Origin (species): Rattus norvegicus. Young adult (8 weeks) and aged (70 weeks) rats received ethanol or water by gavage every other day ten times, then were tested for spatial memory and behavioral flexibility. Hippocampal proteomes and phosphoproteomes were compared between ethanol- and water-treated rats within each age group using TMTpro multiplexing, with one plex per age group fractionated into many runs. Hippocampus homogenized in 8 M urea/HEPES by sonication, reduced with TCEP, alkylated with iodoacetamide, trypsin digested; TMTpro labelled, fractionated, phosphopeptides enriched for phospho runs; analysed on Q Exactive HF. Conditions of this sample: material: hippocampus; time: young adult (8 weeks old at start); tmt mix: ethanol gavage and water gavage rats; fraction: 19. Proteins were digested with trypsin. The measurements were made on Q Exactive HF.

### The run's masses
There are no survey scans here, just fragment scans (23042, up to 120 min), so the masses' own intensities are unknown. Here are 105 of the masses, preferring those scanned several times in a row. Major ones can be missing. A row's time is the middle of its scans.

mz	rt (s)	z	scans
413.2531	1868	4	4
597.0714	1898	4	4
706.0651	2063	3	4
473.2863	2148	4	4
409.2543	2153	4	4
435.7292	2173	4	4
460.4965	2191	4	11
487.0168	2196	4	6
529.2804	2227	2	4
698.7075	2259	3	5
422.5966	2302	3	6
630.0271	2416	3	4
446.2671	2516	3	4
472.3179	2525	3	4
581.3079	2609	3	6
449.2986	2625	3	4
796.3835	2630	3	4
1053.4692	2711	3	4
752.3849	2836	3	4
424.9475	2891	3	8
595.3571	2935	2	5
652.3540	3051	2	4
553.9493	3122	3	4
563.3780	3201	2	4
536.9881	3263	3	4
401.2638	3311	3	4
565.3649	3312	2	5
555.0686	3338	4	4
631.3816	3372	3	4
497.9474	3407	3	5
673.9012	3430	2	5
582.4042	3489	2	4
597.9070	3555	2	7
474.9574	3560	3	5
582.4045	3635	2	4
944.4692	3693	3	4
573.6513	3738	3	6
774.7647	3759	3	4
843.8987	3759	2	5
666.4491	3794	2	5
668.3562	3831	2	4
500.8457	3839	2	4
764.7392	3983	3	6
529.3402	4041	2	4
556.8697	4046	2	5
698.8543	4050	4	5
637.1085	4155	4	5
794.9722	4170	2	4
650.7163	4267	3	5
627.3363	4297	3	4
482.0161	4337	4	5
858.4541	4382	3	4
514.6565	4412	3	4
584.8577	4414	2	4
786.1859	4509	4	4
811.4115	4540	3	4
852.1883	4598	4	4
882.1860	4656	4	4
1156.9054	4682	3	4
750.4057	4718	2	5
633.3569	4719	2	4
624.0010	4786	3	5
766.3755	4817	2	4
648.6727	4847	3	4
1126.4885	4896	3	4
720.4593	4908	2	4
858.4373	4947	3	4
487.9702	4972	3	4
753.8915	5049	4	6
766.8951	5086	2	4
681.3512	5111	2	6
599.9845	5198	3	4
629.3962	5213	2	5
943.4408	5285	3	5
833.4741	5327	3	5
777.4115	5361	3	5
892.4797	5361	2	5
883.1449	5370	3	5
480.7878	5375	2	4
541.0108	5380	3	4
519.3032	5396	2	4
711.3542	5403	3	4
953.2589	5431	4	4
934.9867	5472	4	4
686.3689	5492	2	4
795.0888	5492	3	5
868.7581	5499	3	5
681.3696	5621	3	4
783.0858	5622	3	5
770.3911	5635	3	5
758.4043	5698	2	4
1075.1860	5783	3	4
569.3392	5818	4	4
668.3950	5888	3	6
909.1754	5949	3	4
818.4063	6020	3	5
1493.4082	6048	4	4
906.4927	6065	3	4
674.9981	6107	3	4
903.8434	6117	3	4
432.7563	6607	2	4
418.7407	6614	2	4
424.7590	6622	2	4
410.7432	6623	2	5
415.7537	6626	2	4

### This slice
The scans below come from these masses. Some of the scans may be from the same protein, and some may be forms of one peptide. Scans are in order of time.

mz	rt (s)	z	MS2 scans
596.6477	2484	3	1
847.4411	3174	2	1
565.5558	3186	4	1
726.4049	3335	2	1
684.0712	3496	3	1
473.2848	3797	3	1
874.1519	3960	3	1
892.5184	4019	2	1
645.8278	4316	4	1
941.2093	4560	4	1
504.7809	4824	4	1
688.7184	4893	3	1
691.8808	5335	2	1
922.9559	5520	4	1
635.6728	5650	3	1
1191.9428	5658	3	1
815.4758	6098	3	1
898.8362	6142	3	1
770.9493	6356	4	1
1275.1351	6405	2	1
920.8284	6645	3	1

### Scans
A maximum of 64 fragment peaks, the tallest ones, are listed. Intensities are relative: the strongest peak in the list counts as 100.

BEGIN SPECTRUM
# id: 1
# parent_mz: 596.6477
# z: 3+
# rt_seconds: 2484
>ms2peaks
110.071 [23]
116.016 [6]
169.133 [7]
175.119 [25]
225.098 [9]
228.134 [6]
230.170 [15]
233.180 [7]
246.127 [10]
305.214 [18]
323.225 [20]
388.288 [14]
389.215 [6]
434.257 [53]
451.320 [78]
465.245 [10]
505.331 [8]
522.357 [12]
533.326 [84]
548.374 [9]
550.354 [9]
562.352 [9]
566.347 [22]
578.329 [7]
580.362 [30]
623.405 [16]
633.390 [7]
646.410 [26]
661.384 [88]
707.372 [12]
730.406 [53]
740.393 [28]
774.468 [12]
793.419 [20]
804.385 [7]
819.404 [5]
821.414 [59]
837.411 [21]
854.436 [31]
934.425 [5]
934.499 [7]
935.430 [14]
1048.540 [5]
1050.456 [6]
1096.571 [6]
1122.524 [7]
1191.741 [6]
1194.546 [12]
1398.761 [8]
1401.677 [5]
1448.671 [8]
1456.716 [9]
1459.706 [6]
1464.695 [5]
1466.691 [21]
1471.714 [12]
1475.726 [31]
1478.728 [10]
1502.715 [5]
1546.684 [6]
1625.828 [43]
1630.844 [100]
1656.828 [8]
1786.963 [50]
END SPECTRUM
Annotated peaks: 228.134 int. VQ; 305.214 whole tag; 434.257 b(1); 451.320 y(1); 505.331 a(2); 533.326 b(2); 562.352 y(2)-H2O; 580.362 y(2); 633.390 a(3); 661.384 b(3); 740.393 y(3); 793.419 a(4); 804.385 b(4)-NH3; 821.414 b(4); 837.411 y(4)-NH3; 854.436 y(4); 934.499 b(5); 1048.540 b(6)
Top hit: [TMTpro]-EVQC[Carbamidomethyl]INC[Carbamidomethyl]EK[TMTpro] [99%]

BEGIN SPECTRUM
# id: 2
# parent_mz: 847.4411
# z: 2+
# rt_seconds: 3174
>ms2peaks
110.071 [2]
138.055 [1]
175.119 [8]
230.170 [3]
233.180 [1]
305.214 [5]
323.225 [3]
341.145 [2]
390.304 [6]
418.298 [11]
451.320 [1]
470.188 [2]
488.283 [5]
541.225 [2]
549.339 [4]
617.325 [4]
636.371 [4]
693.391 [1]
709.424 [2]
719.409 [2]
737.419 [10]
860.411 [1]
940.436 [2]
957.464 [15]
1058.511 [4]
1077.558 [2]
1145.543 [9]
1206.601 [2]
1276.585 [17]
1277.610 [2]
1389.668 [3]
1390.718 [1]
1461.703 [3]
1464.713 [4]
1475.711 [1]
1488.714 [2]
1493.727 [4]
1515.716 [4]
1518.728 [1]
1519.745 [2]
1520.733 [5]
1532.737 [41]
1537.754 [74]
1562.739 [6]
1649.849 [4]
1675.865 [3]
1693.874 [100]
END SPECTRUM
Annotated peaks: 175.119 y(1); 305.214 whole tag; 341.145 int. PGGE; 390.304 a(1); 418.298 b(1); 470.188 int. PGGEE; 488.283 y(4); 541.225 int. PGGEEA; 549.339 b(2); 617.325 y(5); 636.371 b(3); 709.424 a(4); 719.409 b(4)-H2O; 737.419 b(4); 860.411 y(8); 940.436 y(9)-NH3; 957.464 y(9); 1058.511 y(10); 1077.558 b(8); 1145.543 y(11); 1206.601 b(9); 1276.585 y(12); 1390.718 b(11); 1693.874 precursor
Top hit: [TMTpro]-IMSTPGGEEAIER [99%]

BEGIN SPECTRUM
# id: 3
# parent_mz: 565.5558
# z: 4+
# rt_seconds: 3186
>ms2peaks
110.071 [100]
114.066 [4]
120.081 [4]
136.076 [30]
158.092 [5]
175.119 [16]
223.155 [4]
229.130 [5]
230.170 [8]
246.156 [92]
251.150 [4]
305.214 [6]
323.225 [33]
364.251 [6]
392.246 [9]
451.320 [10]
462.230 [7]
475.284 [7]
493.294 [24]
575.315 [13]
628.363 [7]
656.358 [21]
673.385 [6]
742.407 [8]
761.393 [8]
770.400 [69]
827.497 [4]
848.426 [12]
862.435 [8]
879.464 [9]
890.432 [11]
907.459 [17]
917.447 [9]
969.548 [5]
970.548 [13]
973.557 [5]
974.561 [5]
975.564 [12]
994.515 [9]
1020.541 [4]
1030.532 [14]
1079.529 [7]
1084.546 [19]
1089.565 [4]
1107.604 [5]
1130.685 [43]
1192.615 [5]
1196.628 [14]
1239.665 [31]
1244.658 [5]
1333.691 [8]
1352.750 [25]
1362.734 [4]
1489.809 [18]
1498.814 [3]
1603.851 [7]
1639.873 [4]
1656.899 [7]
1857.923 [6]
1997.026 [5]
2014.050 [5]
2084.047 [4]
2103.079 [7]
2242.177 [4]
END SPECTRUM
Annotated peaks: none
Top hit: no peptide assigned

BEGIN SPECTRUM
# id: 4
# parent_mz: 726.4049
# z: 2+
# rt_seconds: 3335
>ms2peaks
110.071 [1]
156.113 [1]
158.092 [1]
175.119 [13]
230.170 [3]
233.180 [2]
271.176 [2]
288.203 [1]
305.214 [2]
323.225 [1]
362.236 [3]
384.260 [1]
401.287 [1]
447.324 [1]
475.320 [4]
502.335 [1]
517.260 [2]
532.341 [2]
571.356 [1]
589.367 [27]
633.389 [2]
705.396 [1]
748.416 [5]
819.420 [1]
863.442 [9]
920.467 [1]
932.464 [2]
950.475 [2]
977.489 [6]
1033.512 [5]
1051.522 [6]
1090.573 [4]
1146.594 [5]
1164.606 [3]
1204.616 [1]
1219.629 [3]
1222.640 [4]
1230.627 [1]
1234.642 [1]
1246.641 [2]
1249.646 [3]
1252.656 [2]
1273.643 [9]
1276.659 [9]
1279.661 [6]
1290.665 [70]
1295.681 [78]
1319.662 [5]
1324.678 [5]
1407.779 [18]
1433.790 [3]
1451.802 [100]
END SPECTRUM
Annotated peaks: 158.092 y(1)-NH3; 175.119 y(1); 271.176 y(2)-NH3; 288.203 y(2); 305.214 whole tag; 362.236 b(1); 384.260 y(3)-NH3; 401.287 y(3); 447.324 a(2); 475.320 b(2); 502.335 y(4); 532.341 b(3); 571.356 y(5)-H2O; 589.367 y(5); 633.389 b(4); 748.416 b(5); 819.420 y(7); 863.442 b(6); 920.467 y(8); 932.464 b(7)-H2O; 950.475 b(7); 977.489 y(9); 1033.512 b(8)-H2O; 1051.522 b(8); 1090.573 y(10); 1146.594 b(9)-H2O; 1164.606 b(9); 1451.802 precursor
Top hit: [TMTpro]-GLGTDDSTLIR [99%]

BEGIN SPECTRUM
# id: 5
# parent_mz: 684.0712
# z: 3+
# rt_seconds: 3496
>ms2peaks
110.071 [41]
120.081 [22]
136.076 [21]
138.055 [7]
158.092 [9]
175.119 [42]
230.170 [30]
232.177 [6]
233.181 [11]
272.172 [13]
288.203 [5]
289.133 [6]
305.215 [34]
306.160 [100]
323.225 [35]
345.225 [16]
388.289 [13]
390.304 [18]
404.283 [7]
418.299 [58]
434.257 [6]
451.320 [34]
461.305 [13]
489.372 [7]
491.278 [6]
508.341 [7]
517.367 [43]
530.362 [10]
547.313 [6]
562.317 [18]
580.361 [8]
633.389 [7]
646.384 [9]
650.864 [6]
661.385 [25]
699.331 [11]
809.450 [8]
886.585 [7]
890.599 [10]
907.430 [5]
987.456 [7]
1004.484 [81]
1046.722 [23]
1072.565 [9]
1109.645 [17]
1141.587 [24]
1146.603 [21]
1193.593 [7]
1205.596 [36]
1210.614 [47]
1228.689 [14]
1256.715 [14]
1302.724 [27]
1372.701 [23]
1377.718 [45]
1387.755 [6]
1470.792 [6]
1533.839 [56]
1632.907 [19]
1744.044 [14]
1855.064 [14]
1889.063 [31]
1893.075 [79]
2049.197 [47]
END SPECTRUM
Annotated peaks: 158.092 y(1)-NH3; 175.119 y(1); 289.133 y(2)-NH3; 305.215 whole tag; 306.160 y(2); 390.304 a(1); 418.299 b(1); 489.372 a(2); 517.367 b(2); 907.430 y(8); 987.456 y(9)-NH3; 1004.484 y(9); 1046.722 b(4); 1533.839 y(11); 1632.907 y(12)
Top hit: [TMTpro]-LVPK[TMTpro]PGTLSQDMR [99%]

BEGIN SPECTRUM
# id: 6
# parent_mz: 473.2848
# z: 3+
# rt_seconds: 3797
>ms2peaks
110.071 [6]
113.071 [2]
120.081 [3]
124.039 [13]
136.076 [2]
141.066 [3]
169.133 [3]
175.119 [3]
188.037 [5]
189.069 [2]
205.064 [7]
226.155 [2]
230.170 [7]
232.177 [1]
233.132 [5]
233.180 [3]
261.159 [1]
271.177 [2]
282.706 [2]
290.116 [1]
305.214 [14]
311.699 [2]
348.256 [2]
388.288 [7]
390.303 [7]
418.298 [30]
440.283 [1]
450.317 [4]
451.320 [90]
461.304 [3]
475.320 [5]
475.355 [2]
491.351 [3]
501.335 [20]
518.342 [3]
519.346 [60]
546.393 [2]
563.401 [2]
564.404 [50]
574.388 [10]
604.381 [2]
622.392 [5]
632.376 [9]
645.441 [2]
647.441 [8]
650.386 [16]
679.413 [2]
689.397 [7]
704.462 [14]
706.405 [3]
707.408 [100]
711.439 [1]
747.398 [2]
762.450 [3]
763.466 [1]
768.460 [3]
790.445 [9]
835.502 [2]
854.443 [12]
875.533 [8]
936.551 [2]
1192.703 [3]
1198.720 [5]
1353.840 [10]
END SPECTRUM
Annotated peaks: 189.069 int. MG; 205.064 int. GM[Oxidation]; 282.706 y(2) 2+; 290.116 int. TMG; 305.214 whole tag; 390.303 a(1); 418.298 b(1); 451.320 y(1); 491.351 a(2); 501.335 b(2)-H2O; 519.346 b(2); 546.393 y(2)-H2O; 564.404 y(2); 622.392 a(3); 632.376 b(3)-H2O; 647.441 y(3)-CH4SO; 650.386 b(3); 679.413 a(4); 689.397 b(4)-H2O; 704.462 y(4)-CH4SO; 707.408 b(4); 711.439 y(3); 768.460 y(4); 790.445 b(5)-CH4SO; 835.502 y(5)-CH4SO; 854.443 b(5); 936.551 y(6)-CH4SO
Top hit: [TMTpro]-LTMGM[Oxidation]LK[TMTpro] [99%]

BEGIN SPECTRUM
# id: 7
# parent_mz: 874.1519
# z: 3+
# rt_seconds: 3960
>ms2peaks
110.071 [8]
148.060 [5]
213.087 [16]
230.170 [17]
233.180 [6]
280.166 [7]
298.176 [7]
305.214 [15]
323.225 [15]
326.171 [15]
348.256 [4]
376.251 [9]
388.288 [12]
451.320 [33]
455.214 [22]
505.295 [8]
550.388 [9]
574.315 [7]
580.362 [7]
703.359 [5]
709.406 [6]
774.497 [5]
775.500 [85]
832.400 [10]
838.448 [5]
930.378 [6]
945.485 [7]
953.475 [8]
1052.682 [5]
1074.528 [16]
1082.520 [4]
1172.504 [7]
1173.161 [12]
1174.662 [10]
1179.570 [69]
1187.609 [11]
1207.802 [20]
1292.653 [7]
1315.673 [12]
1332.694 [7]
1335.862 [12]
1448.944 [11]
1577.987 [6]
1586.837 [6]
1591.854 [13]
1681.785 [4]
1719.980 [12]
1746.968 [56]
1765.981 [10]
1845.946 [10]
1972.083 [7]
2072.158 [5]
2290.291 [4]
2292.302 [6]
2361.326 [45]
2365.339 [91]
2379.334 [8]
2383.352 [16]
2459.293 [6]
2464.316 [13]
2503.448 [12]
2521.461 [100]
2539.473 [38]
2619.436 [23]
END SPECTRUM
Annotated peaks: 305.214 whole tag; 348.256 a(1); 376.251 b(1); 451.320 y(1); 505.295 b(2); 550.388 y(2); 574.315 b(3)-H3PO4; 703.359 b(4)-H3PO4; 775.500 y(4); 832.400 b(5)-H3PO4; 930.378 b(5); 945.485 b(6)-H3PO4; 1074.528 b(7)-H3PO4; 1172.504 b(7); 1187.609 b(8)-H3PO4; 1207.802 y(5); 1315.673 b(9)-H3PO4; 1335.862 y(6); 1448.944 y(7); 1577.987 y(8); 1845.946 b(10); 2072.158 b(13)-H3PO4
Top hit: [TMTpro]-AES[Phospho]EELEIQK[TMTpro]PQVK[TMTpro] [98%]

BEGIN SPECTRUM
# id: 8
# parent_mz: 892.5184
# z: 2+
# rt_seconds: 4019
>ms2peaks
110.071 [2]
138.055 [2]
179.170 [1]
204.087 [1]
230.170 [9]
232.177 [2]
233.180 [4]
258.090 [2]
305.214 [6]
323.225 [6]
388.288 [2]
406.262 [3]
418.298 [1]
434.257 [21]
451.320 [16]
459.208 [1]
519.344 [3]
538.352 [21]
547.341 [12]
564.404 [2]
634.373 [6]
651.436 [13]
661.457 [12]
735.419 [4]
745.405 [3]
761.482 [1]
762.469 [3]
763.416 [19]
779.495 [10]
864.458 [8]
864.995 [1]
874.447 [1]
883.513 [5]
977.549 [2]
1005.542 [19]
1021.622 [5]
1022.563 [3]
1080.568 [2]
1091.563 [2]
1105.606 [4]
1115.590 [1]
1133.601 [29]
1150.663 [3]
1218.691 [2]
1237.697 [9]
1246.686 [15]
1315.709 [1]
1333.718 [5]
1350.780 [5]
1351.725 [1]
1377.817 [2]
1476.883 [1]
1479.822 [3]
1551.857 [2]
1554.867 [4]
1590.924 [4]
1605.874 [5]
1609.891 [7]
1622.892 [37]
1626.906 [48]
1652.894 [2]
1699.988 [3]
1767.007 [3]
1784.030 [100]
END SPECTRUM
Annotated peaks: 305.214 whole tag; 406.262 a(1); 434.257 b(1); 451.320 y(1); 459.208 int. ISEE; 519.344 a(2); 538.352 y(2); 547.341 b(2); 634.373 b(3); 651.436 y(3); 735.419 a(4); 745.405 b(4)-H2O; 761.482 y(4)-H2O; 762.469 y(4)-NH3; 763.416 b(4); 779.495 y(4); 874.447 b(5)-H2O; 883.513 precursor-H2O 2+; 977.549 a(6); 1005.542 b(6); 1021.622 y(6); 1105.606 a(7); 1115.590 b(7)-H2O; 1133.601 b(7); 1150.663 y(7); 1218.691 a(8); 1237.697 y(8); 1246.686 b(8); 1315.709 b(9)-H2O; 1333.718 b(9); 1350.780 y(9); 1784.030 precursor
Top hit: [TMTpro]-EISEELQISK[TMTpro] [99%]

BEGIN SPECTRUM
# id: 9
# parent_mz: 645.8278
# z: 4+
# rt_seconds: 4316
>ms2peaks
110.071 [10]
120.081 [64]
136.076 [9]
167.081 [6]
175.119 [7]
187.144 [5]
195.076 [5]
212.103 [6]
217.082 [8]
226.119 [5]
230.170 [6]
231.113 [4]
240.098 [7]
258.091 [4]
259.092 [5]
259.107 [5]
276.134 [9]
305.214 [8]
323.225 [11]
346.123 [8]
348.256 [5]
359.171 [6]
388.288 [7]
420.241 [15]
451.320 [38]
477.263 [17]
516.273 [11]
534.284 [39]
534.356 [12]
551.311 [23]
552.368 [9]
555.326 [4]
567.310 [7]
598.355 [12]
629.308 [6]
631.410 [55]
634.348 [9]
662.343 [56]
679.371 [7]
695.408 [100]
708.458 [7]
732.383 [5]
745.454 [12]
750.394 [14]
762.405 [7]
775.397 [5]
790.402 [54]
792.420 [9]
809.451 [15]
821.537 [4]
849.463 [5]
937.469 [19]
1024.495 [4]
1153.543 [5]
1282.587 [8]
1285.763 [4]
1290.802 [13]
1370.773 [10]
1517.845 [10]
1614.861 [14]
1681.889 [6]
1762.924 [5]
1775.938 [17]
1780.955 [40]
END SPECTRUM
Annotated peaks: 120.081 imm F; 212.103 int. NP; 217.082 int. SE; 259.092 int. EE; 276.134 int. QF; 305.214 whole tag; 346.123 int. SEE; 420.241 b(1); 451.320 y(1); 477.263 b(2); 516.273 b(3)-H2O; 534.284 b(3); 534.356 y(2)-CH4SO; 598.355 y(2); 631.410 y(3)-CH4SO; 634.348 a(4); 662.343 b(4); 695.408 y(3); 745.454 y(4)-CH4SO; 762.405 a(5); 790.402 b(5); 792.420 y(4)-NH3; 809.451 y(4); 937.469 b(6); 1024.495 b(7); 1153.543 b(8); 1282.587 b(9)
Top hit: [TMTpro]-DGGQQFSEEFQTLNPM[Oxidation]K[TMTpro] [99%]

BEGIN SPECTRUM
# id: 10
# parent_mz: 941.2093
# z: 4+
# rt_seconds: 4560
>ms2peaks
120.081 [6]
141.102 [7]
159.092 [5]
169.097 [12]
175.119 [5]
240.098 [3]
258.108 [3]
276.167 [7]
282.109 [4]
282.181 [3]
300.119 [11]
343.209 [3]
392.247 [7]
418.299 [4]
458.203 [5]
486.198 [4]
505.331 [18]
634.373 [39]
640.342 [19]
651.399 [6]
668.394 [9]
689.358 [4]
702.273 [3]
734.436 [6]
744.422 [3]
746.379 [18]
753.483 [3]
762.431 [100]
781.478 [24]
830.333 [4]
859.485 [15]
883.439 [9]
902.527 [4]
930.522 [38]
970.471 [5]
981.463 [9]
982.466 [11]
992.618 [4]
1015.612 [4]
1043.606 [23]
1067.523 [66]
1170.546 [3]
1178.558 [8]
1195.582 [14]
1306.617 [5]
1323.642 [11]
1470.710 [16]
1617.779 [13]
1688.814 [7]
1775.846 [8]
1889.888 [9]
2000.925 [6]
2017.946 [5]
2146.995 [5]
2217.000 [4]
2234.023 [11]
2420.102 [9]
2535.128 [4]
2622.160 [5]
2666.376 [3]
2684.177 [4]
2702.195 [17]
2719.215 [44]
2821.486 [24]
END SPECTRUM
Annotated peaks: 120.081 imm F; 141.102 int. PA-CO; 159.092 imm W; 169.097 int. PA; 175.119 y(1); 240.098 int. EQ-H2O; 258.108 int. EQ; 276.167 y(2); 282.109 int. PSD-H2O; 282.181 int. PAL; 300.119 int. PSD; 392.247 b(1); 486.198 int. PSDW; 505.331 b(2); 634.373 b(3); 689.358 y(6); 702.273 int. PSDWSE; 734.436 a(4); 744.422 b(4)-H2O; 746.379 y(7); 762.431 b(4); 859.485 b(5); 883.439 y(8); 902.527 a(6); 930.522 b(6); 970.471 y(9); 1015.612 a(7); 1043.606 b(7); 1067.523 y(10); 1178.558 y(11)-NH3; 1195.582 y(11); 1306.617 y(12)-NH3; 1323.642 y(12); 1470.710 y(13); 1617.779 y(14); 1688.814 y(15); 1775.846 y(16); 1889.888 y(17); 2000.925 y(18)-NH3; 2017.946 y(18); 2146.995 y(19); 2217.000 y(20)-NH3; 2234.023 y(20); 2420.102 y(21); 2535.128 y(22); 2622.160 y(23); 2702.195 y(24)-NH3; 2719.215 y(24)
Top hit: [TMTpro]-SIEQPALPSDWSEQNSAFFQQPSHGGNLETR [99%]

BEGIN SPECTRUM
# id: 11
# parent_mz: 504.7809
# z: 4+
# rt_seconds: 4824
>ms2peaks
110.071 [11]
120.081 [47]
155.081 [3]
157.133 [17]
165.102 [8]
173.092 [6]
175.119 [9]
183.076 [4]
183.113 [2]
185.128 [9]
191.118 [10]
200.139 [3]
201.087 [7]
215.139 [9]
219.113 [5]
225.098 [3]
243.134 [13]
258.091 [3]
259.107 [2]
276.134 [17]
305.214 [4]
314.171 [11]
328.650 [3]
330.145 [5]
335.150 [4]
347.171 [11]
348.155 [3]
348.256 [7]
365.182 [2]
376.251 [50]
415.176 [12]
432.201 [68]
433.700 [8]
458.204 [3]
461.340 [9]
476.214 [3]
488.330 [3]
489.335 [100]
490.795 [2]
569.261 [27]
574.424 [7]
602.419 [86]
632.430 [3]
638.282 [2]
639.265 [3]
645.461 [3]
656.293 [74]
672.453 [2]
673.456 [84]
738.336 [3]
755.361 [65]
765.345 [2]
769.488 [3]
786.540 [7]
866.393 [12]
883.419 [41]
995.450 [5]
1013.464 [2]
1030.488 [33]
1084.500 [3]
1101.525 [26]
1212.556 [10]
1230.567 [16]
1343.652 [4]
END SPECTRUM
Annotated peaks: 110.071 imm H; 120.081 imm F; 157.133 int. LA-CO; 173.092 int. EA-CO; 175.119 y(1); 183.076 int. EA-H2O; 185.128 int. LA; 191.118 int. AF-CO; 201.087 int. EA; 215.139 int. LE-CO; 219.113 int. AF; 225.098 int. SH; 243.134 int. LE; 258.091 int. PC[Carbamidomethyl]; 276.134 int. FQ; 305.214 whole tag; 314.171 int. ALE; 328.650 y(5) 2+; 330.145 int. EAF-H2O; 335.150 y(2); 347.171 int. AFQ; 348.155 int. EAF; 348.256 a(1); 376.251 b(1); 415.176 y(3)-NH3; 432.201 y(3); 433.700 y(7)-NH3 2+; 461.340 a(2); 476.214 int. EAFQ; 489.335 b(2); 569.261 y(4); 574.424 a(3); 602.419 b(3); 638.282 y(5)-H2O; 639.265 y(5)-NH3; 645.461 a(4); 656.293 y(5); 673.456 b(4); 738.336 y(6)-NH3; 755.361 y(6); 786.540 b(5); 866.393 y(7)-NH3; 883.419 y(7); 1013.464 y(8)-NH3; 1030.488 y(8); 1084.500 y(9)-NH3; 1101.525 y(9); 1212.556 y(10)-H2O; 1230.567 y(10); 1343.652 y(11)
Top hit: [TMTpro]-ALLALEAFQVSHPC[Carbamidomethyl]R [99%]

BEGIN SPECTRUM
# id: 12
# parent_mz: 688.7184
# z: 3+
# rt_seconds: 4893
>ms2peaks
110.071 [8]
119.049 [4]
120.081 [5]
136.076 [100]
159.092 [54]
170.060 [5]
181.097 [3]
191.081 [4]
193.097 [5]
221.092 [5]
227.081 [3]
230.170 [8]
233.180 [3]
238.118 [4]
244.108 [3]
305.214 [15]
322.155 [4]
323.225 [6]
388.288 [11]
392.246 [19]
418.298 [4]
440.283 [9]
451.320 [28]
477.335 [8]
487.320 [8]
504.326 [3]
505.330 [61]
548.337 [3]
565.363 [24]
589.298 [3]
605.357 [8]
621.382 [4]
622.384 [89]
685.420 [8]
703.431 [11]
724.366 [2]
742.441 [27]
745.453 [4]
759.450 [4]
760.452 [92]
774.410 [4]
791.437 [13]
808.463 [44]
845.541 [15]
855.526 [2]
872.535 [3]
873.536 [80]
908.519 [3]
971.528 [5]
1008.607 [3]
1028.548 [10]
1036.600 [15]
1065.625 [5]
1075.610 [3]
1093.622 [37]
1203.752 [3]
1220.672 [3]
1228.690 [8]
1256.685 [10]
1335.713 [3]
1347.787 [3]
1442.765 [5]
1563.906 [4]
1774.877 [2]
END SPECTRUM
Annotated peaks: 136.076 imm Y; 159.092 imm W; 193.097 int. YG-CO; 221.092 int. YG; 244.108 int. WG; 305.214 whole tag; 392.246 b(1); 451.320 y(1); 477.335 a(2); 487.320 b(2)-H2O; 505.330 b(2); 548.337 y(2)-NH3; 565.363 y(2); 589.298 int. PTGLYG; 605.357 y(3)-NH3; 622.384 y(3); 685.420 b(4)-H2O; 703.431 b(4); 742.441 b(5)-H2O; 760.452 b(5); 791.437 y(4)-NH3; 808.463 y(4); 845.541 a(6); 855.526 b(6)-H2O; 873.536 b(6); 971.528 y(5); 1008.607 a(7); 1028.548 y(6); 1036.600 b(7); 1065.625 a(8); 1075.610 b(8)-H2O; 1093.622 b(8); 1228.690 a(9); 1256.685 b(9); 1442.765 b(10)
Top hit: [TMTpro]-SIPTGLYGYWGNK[TMTpro] [99%]

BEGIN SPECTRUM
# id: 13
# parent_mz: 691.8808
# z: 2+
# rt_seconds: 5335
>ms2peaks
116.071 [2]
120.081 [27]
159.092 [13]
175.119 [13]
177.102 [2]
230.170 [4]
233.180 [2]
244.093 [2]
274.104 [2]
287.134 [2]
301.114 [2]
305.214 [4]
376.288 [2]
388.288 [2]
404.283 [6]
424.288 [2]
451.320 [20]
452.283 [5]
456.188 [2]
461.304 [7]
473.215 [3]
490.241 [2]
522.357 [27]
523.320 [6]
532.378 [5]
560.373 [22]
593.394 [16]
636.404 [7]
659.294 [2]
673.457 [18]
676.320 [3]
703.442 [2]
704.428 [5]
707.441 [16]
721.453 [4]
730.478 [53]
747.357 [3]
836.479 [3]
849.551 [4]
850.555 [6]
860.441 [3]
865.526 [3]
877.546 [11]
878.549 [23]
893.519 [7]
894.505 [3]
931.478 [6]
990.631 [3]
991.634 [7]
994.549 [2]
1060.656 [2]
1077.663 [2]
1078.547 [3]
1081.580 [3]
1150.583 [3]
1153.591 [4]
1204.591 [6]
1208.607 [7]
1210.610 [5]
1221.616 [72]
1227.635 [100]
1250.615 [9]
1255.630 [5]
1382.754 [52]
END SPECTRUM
Annotated peaks: 120.081 imm F; 159.092 imm W; 175.119 y(1); 287.134 y(2)-NH3; 305.214 whole tag; 424.288 a(1); 452.283 b(1); 473.215 y(3)-NH3; 490.241 y(3); 523.320 b(2); 636.404 b(3); 659.294 y(4)-NH3; 676.320 y(4); 707.441 b(4); 747.357 y(5); 860.441 y(6); 865.526 a(5); 893.519 b(5); 931.478 y(7); 1382.754 precursor
Top hit: [TMTpro]-FALAWWER [99%]

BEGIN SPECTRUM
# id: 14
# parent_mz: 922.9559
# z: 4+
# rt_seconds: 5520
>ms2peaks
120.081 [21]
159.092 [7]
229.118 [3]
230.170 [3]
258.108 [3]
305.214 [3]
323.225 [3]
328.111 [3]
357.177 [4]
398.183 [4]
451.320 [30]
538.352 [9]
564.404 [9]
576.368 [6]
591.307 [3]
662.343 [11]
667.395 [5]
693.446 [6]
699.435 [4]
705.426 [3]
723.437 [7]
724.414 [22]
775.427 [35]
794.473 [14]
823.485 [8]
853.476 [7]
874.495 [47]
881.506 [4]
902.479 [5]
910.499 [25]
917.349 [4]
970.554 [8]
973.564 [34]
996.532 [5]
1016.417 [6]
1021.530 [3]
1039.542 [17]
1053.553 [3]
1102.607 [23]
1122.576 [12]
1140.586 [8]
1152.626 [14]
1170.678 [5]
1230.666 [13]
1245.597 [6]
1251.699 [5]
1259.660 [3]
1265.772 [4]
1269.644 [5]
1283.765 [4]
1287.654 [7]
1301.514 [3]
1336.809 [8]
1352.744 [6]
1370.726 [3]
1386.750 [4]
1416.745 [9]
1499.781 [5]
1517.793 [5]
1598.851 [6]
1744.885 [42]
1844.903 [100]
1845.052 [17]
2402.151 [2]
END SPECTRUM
Annotated peaks: 120.081 imm F; 305.214 whole tag; 357.177 int. QEV; 451.320 y(1); 538.352 y(2); 576.368 b(3); 667.395 y(3); 705.426 b(4)-H2O; 723.437 b(4); 724.414 y(4); 794.473 b(5); 823.485 y(5); 881.506 b(6); 970.554 y(6); 996.532 b(7); 1053.553 b(8); 1122.576 b(9)-H2O; 1140.586 b(9); 1170.678 y(8); 1259.660 a(10); 1269.644 b(10)-H2O; 1287.654 b(10); 1386.750 y(10); 1844.903 precursor 2+; 2402.151 y(20)
Top hit: [TMTpro]-GLTFASDGSFPSDEGSSQEVSESLFVGESK[TMTpro] [99%]
Looks chimeric with: [TMTpro]-GNDAIVVEQWTVIEGC[Carbamidomethyl]EIK[TMTpro]/3 at m/z 923.50, with 564.404 y(2); 591.307 b(3); 662.343 b(4); 693.446 y(3); 775.427 b(5); 853.476 y(4); 874.495 b(6); 910.499 y(5); 973.564 b(7); 1039.542 y(6); 1102.607 b(8); 1152.626 y(7); 1230.666 b(9); 1251.699 y(8); 1352.744 y(9); 1416.745 b(10); 1517.793 b(11)

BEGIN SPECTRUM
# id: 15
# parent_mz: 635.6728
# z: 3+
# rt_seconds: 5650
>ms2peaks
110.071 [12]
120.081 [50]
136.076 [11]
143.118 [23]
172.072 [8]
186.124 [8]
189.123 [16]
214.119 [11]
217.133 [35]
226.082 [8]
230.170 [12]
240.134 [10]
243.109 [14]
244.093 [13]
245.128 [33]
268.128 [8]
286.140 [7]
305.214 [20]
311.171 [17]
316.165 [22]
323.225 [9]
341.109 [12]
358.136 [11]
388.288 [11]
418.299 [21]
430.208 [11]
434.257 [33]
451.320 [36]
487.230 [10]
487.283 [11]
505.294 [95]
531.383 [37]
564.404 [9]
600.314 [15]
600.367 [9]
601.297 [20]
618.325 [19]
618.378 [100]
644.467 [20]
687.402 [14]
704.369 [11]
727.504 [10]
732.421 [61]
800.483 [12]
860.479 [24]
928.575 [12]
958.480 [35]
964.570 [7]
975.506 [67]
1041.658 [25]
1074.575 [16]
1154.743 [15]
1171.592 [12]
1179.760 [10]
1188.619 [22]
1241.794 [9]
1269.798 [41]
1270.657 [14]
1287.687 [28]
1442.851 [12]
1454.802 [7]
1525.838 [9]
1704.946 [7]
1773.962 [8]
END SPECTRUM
Annotated peaks: 120.081 imm F; 172.072 int. NG; 186.124 int. VN-CO; 189.123 y(2); 214.119 int. VN; 217.133 int. PF-CO; 243.109 int. NQ; 244.093 int. QD; 245.128 int. PF; 286.140 y(3)-NH3; 305.214 whole tag; 311.171 int. NVP; 316.165 int. PFA; 358.136 int. NQD; 430.208 int. PFAN; 434.257 b(1); 487.230 int. PFANG; 487.283 b(2)-H2O; 505.294 b(2); 600.367 b(3)-H2O; 601.297 y(6)-NH3; 618.325 y(6); 618.378 b(3); 732.421 b(4); 860.479 b(5); 958.480 b(6)-NH3; 975.506 b(6); 1074.575 b(7); 1171.592 b(8)-NH3; 1188.619 b(8); 1270.657 b(9)-NH3; 1287.687 b(9)
Top hit: [TMTpro]-EALNQDVNVPFANGI [99%]

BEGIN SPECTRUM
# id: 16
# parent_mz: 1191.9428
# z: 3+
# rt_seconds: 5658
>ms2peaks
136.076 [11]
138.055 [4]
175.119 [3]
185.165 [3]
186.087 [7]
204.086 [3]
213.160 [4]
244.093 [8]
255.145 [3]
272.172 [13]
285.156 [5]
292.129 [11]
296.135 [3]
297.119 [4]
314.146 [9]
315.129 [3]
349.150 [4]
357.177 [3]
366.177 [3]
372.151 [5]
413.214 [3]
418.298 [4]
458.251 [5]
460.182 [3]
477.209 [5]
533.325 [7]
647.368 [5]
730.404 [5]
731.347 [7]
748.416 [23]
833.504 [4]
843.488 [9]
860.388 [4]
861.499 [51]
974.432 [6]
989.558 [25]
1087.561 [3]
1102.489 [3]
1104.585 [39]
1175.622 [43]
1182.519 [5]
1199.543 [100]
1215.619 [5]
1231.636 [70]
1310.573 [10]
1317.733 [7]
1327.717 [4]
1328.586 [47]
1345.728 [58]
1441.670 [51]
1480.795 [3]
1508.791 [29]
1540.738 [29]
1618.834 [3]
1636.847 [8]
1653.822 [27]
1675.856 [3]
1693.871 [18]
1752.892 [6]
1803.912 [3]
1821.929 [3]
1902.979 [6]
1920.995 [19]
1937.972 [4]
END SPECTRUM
Annotated peaks: 136.076 imm Y; 175.119 y(1); 185.165 int. VL-CO; 186.087 int. QG; 213.160 int. VL; 244.093 int. QD; 255.145 y(2)-NH3; 272.172 y(2); 285.156 int. GQV; 292.129 int. YQ; 314.146 int. QGQ; 315.129 int. QDA; 349.150 int. YQG; 357.177 int. IQD; 366.177 y(6) 2+; 372.151 int. QNE; 413.214 int. QGQV; 418.298 b(1); 458.251 y(3); 460.182 int. DGTW; 477.209 int. YQGQ; 533.325 b(2); 647.368 b(3); 730.404 b(4)-H2O; 731.347 y(6); 748.416 b(4); 833.504 a(5); 843.488 b(5)-H2O; 860.388 y(7); 861.499 b(5); 974.432 y(8); 989.558 b(6); 1087.561 b(7)-NH3; 1102.489 y(9); 1104.585 b(7); 1175.622 b(8); 1182.519 y(10)-NH3; 1199.543 y(10); 1215.619 b(9)-NH3; 1310.573 y(11)-H2O; 1317.733 a(10); 1327.717 b(10)-H2O; 1328.586 y(11); 1345.728 b(10); 1441.670 y(12); 1480.795 a(11); 1508.791 b(11); 1540.738 y(13); 1618.834 b(12)-H2O; 1636.847 b(12); 1653.822 y(14); 1675.856 b(13)-H2O; 1693.871 b(13); 1752.892 y(15); 1803.912 b(14)-H2O; 1821.929 b(14); 1902.979 b(15)-H2O; 1920.995 b(15); 1937.972 y(17)
Top hit: [TMTpro]-LDNTIQDAGLYQGQVLVIEPQNEDGTWPR [99%]

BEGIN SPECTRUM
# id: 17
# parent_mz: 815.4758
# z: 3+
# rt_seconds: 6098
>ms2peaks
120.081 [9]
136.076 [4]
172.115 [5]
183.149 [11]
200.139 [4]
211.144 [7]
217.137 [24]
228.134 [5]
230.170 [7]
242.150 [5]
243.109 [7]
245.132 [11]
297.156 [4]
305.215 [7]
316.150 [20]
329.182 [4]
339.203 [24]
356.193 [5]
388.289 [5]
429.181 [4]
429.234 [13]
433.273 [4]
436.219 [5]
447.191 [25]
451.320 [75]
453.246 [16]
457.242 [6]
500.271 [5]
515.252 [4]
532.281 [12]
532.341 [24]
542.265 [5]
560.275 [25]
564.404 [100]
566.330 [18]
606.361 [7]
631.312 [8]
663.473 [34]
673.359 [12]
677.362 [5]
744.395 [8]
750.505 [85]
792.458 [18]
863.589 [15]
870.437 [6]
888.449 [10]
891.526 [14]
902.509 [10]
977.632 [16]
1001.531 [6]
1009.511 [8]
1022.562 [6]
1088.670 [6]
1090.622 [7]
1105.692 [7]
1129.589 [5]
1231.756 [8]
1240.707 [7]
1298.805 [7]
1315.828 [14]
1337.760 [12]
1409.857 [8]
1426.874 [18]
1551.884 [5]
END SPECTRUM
Annotated peaks: 183.149 int. PL-CO; 200.139 int. NL-CO; 211.144 int. PL; 217.137 a(2); 228.134 int. NL; 242.150 int. IQ; 243.109 int. QN; 245.132 b(2); 305.215 whole tag; 316.150 int. ISD; 329.182 int. IASG; 339.203 int. IQP; 356.193 int. LQN; 429.181 b(4)-H2O; 429.234 int. ISDL; 447.191 b(4); 451.320 y(1); 453.246 int. PLQN; 532.281 a(5); 542.265 b(5)-H2O; 560.275 b(5); 564.404 y(2); 566.330 int. PLQNL; 663.473 y(3); 673.359 b(6); 744.395 b(7); 750.505 y(4); 863.589 y(5); 870.437 b(9)-H2O; 888.449 b(9); 977.632 y(6); 1001.531 b(10); 1088.670 y(7)-NH3; 1105.692 y(7); 1129.589 b(11); 1298.805 y(9)-NH3; 1315.828 y(9)
Top hit: MISDLIASGIQPLQNLSVLK[TMTpro] [99%]

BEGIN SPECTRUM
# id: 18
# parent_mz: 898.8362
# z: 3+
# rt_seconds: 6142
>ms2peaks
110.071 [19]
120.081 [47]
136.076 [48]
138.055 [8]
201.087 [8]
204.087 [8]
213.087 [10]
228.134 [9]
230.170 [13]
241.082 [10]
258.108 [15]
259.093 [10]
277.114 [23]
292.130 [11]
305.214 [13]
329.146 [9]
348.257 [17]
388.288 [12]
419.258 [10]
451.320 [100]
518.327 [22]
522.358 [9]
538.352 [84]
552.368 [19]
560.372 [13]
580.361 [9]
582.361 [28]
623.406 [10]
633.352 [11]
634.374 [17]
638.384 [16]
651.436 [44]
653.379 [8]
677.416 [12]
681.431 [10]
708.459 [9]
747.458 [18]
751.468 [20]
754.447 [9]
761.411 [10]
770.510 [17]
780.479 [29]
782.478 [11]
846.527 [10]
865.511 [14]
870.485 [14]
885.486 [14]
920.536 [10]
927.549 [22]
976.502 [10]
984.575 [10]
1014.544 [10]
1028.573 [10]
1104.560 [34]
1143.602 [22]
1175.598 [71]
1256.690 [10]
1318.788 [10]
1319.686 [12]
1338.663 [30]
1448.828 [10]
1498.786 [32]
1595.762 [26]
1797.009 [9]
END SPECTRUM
Annotated peaks: 120.081 imm F; 136.076 imm Y; 305.214 whole tag; 451.320 y(1); 582.361 y(2); 638.384 b(3); 681.431 y(3); 751.468 b(4); 782.478 y(4); 865.511 b(5); 984.575 y(6); 1028.573 b(6); 1143.602 b(7); 1256.690 b(8); 1498.786 b(10)
Top hit: [TMTpro]-FSVINYDLNQVITTTVMK[TMTpro] [99%]

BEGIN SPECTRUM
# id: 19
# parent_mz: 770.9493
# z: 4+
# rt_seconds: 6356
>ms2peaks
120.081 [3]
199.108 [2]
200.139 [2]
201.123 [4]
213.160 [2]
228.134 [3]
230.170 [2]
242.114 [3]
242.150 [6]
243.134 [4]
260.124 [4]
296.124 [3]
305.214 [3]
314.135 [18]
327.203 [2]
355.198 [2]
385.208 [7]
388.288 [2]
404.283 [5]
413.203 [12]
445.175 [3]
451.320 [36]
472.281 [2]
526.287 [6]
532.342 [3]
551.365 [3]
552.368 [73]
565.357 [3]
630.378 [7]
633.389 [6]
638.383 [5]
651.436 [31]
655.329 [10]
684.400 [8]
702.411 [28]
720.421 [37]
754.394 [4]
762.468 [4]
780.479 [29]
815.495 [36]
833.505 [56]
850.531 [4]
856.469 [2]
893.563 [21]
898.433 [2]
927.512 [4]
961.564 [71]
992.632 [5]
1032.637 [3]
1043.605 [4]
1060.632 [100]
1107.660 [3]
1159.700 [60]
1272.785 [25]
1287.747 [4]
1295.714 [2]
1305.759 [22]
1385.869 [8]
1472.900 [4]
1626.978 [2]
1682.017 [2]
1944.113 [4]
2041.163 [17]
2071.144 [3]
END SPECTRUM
Annotated peaks: 199.108 int. PT; 200.139 int. QV-CO; 201.123 int. SI; 213.160 int. VL; 228.134 int. QV; 242.114 int. SAT-H2O; 242.150 int. IQ; 243.134 int. LE; 260.124 int. SAT; 296.124 int. PTD-H2O; 305.214 whole tag; 314.135 int. PTD; 327.203 int. QVV; 413.203 int. PTDV; 445.175 int. MPTD; 451.320 y(1); 526.287 int. PTDVL; 532.342 b(2); 552.368 y(2); 633.389 b(3); 651.436 y(3); 655.329 int. PTDVLE; 702.411 b(4)-H2O; 720.421 b(4); 762.468 y(4)-H2O; 780.479 y(4); 815.495 b(5)-H2O; 833.505 b(5); 893.563 y(5); 961.564 b(6); 992.632 y(6); 1032.637 a(7); 1043.605 b(7)-NH3; 1060.632 b(7); 1107.660 y(7); 1159.700 b(8); 1272.785 b(9); 1287.747 y(9)-H2O; 1305.759 y(9); 1385.869 b(10); 1472.900 b(11); 1626.978 b(13)-H2O; 2071.144 b(17)-H2O
Top hit: [TMTpro]-LNTSIQVVLLSATMPTDVLEVTK[TMTpro] [99%]

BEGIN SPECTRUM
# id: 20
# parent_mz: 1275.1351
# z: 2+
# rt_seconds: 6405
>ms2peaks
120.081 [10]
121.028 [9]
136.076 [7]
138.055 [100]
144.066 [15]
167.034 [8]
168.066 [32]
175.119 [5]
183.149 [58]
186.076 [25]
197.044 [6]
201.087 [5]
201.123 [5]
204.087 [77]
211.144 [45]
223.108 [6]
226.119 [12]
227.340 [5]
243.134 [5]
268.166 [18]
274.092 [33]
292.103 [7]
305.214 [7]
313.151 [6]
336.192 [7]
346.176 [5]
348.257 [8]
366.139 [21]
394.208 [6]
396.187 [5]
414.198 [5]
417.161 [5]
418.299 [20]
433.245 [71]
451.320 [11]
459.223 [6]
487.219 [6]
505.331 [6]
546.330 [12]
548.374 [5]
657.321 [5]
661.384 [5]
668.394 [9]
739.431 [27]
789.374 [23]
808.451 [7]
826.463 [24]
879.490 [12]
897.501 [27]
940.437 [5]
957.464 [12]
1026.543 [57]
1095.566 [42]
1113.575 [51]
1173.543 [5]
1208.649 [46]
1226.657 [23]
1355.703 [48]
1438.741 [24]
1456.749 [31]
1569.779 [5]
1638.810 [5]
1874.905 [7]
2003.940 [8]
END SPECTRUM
Annotated peaks: 120.081 imm F; 136.076 imm Y; 183.149 int. LP-CO; 201.087 int. AE; 201.123 int. SL; 211.144 int. LP; 223.108 y(2); 243.134 int. LE; 268.166 int. PLG; 305.214 whole tag; 336.192 y(3); 417.161 int. SEAE; 418.299 b(1); 433.245 y(4); 505.331 b(2); 546.330 y(5); 668.394 b(3); 739.431 b(4); 808.451 b(5)-H2O; 826.463 b(5); 879.490 b(6)-H2O; 897.501 b(6); 1026.543 b(7); 1095.566 b(8)-H2O; 1113.575 b(8); 1208.649 b(9)-H2O; 1226.657 b(9); 1355.703 b(10); 1438.741 b(11)-H2O; 1456.749 b(11); 1569.779 b(12)-H2O; 1874.905 b(15); 2003.940 b(16)
Top hit: [TMTpro]-LSYASAESLETMSEAELPLGF [99%]

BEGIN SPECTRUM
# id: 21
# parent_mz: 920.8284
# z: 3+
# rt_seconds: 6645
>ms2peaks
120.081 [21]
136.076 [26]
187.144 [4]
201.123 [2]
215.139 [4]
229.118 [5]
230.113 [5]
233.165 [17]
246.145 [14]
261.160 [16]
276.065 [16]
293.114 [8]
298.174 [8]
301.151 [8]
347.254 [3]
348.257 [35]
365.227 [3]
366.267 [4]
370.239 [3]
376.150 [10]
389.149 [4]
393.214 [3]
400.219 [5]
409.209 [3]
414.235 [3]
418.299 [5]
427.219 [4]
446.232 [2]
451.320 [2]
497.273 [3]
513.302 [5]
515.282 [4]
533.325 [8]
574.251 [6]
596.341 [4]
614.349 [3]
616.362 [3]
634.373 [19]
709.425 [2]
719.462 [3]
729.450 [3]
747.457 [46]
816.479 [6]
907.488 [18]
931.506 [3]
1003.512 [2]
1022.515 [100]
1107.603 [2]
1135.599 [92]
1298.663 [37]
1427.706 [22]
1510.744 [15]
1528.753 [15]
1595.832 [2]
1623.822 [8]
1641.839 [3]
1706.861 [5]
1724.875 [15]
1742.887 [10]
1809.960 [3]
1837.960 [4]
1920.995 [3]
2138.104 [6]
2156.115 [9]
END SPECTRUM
Annotated peaks: 120.081 imm F; 136.076 imm Y; 187.144 int. TL-CO; 215.139 int. TL; 229.118 y(2)-NH3; 230.113 int. TQ; 233.165 int. IF-CO; 246.145 y(2); 261.160 int. IF; 276.065 int. C[Carbamidomethyl]D; 293.114 int. YE; 301.151 int. TQA; 389.149 int. LC[Carbamidomethyl]D; 393.214 y(3); 400.219 int. TQAV; 414.235 int. ITQA; 418.299 b(1); 533.325 b(2); 616.362 b(3)-H2O; 634.373 b(3); 719.462 a(4); 729.450 b(4)-H2O; 747.457 b(4); 907.488 b(5); 1022.515 b(6); 1107.603 a(7); 1135.599 b(7); 1298.663 b(8); 1427.706 b(9); 1510.744 b(10)-H2O; 1528.753 b(10); 1623.822 b(11)-H2O; 1641.839 b(11); 1724.875 b(12)-H2O; 1742.887 b(12); 1837.960 b(13)-H2O; 2138.104 b(16)-H2O; 2156.115 b(16)
Top hit: [TMTpro]-LDTLC[Carbamidomethyl]DLYETLTITQAVIFLN [90%]; or [TMTpro]-LDTLC[Carbamidomethyl]DLYETLTITQAVIFIN [10%]
The I/L forms fit the peaks equally well.

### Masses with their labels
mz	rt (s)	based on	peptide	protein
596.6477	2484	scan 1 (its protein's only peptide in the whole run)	[TMTpro]-EVQC[Carbamidomethyl]INC[Carbamidomethyl]EK[TMTpro]	Rchy1 (rests on one peptide)
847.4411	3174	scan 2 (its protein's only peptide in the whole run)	[TMTpro]-IMSTPGGEEAIER	Kif1b (rests on one peptide)
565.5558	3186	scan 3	not assigned	-
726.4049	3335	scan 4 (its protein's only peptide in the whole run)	[TMTpro]-GLGTDDSTLIR	Anxa4 (rests on one peptide)
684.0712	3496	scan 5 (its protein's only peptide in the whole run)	[TMTpro]-LVPK[TMTpro]PGTLSQDMR	Mvb12a (rests on one peptide)
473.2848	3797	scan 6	[TMTpro]-LTMGM[Oxidation]LK[TMTpro]	Srcin1
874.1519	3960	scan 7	[TMTpro]-AES[Phospho]EELEIQK[TMTpro]PQVK[TMTpro]	Srcin1
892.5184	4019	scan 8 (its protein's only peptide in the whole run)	[TMTpro]-EISEELQISK[TMTpro]	Epm2aip1 (rests on one peptide)
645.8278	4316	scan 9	[TMTpro]-DGGQQFSEEFQTLNPM[Oxidation]K[TMTpro]	Gstz1
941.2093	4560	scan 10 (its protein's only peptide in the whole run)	[TMTpro]-SIEQPALPSDWSEQNSAFFQQPSHGGNLETR	Grip1 (rests on one peptide)
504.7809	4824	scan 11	[TMTpro]-ALLALEAFQVSHPC[Carbamidomethyl]R	Gstz1
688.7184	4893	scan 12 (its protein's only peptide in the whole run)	[TMTpro]-SIPTGLYGYWGNK[TMTpro]	Inpp5k (rests on one peptide)
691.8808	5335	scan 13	[TMTpro]-FALAWWER	Srcin1
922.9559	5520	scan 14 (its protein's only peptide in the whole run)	[TMTpro]-GLTFASDGSFPSDEGSSQEVSESLFVGESK[TMTpro]	Cemip2 (rests on one peptide)
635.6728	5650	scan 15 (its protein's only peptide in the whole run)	[TMTpro]-EALNQDVNVPFANGI	Lrrc8d (rests on one peptide)
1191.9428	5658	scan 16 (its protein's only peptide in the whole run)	[TMTpro]-LDNTIQDAGLYQGQVLVIEPQNEDGTWPR	Usp4 (rests on one peptide)
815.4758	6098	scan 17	MISDLIASGIQPLQNLSVLK[TMTpro]	Gstz1
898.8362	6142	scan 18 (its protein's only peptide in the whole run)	[TMTpro]-FSVINYDLNQVITTTVMK[TMTpro]	Tenm1 (rests on one peptide)
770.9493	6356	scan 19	[TMTpro]-LNTSIQVVLLSATMPTDVLEVTK[TMTpro]	Eif4a2
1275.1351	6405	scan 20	[TMTpro]-LSYASAESLETMSEAELPLGF	Srcin1
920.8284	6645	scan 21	[TMTpro]-LDTLC[Carbamidomethyl]DLYETLTITQAVIFLN	Eif4a2

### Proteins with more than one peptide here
- Scans 6, 7, 13 and 20: 4 peptides of SRC kinase signaling inhibitor 1 (Srcin1, Q9QXY2). These scans cover residues 10-17, 171-191, 253-259 and 1075-1088 of its 1197 residues.
- Scans 9, 11 and 17: 3 peptides of Maleylacetoacetate isomerase (Gstz1, P57113). These scans cover residues 41-57, 101-120 and 192-206 of its 216 residues.
- Scans 19 and 21: 2 peptides of Eukaryotic initiation factor 4A-II (Eif4a2, Q5RKI1). These scans cover residues 204-226 and 261-281 of its 407 residues.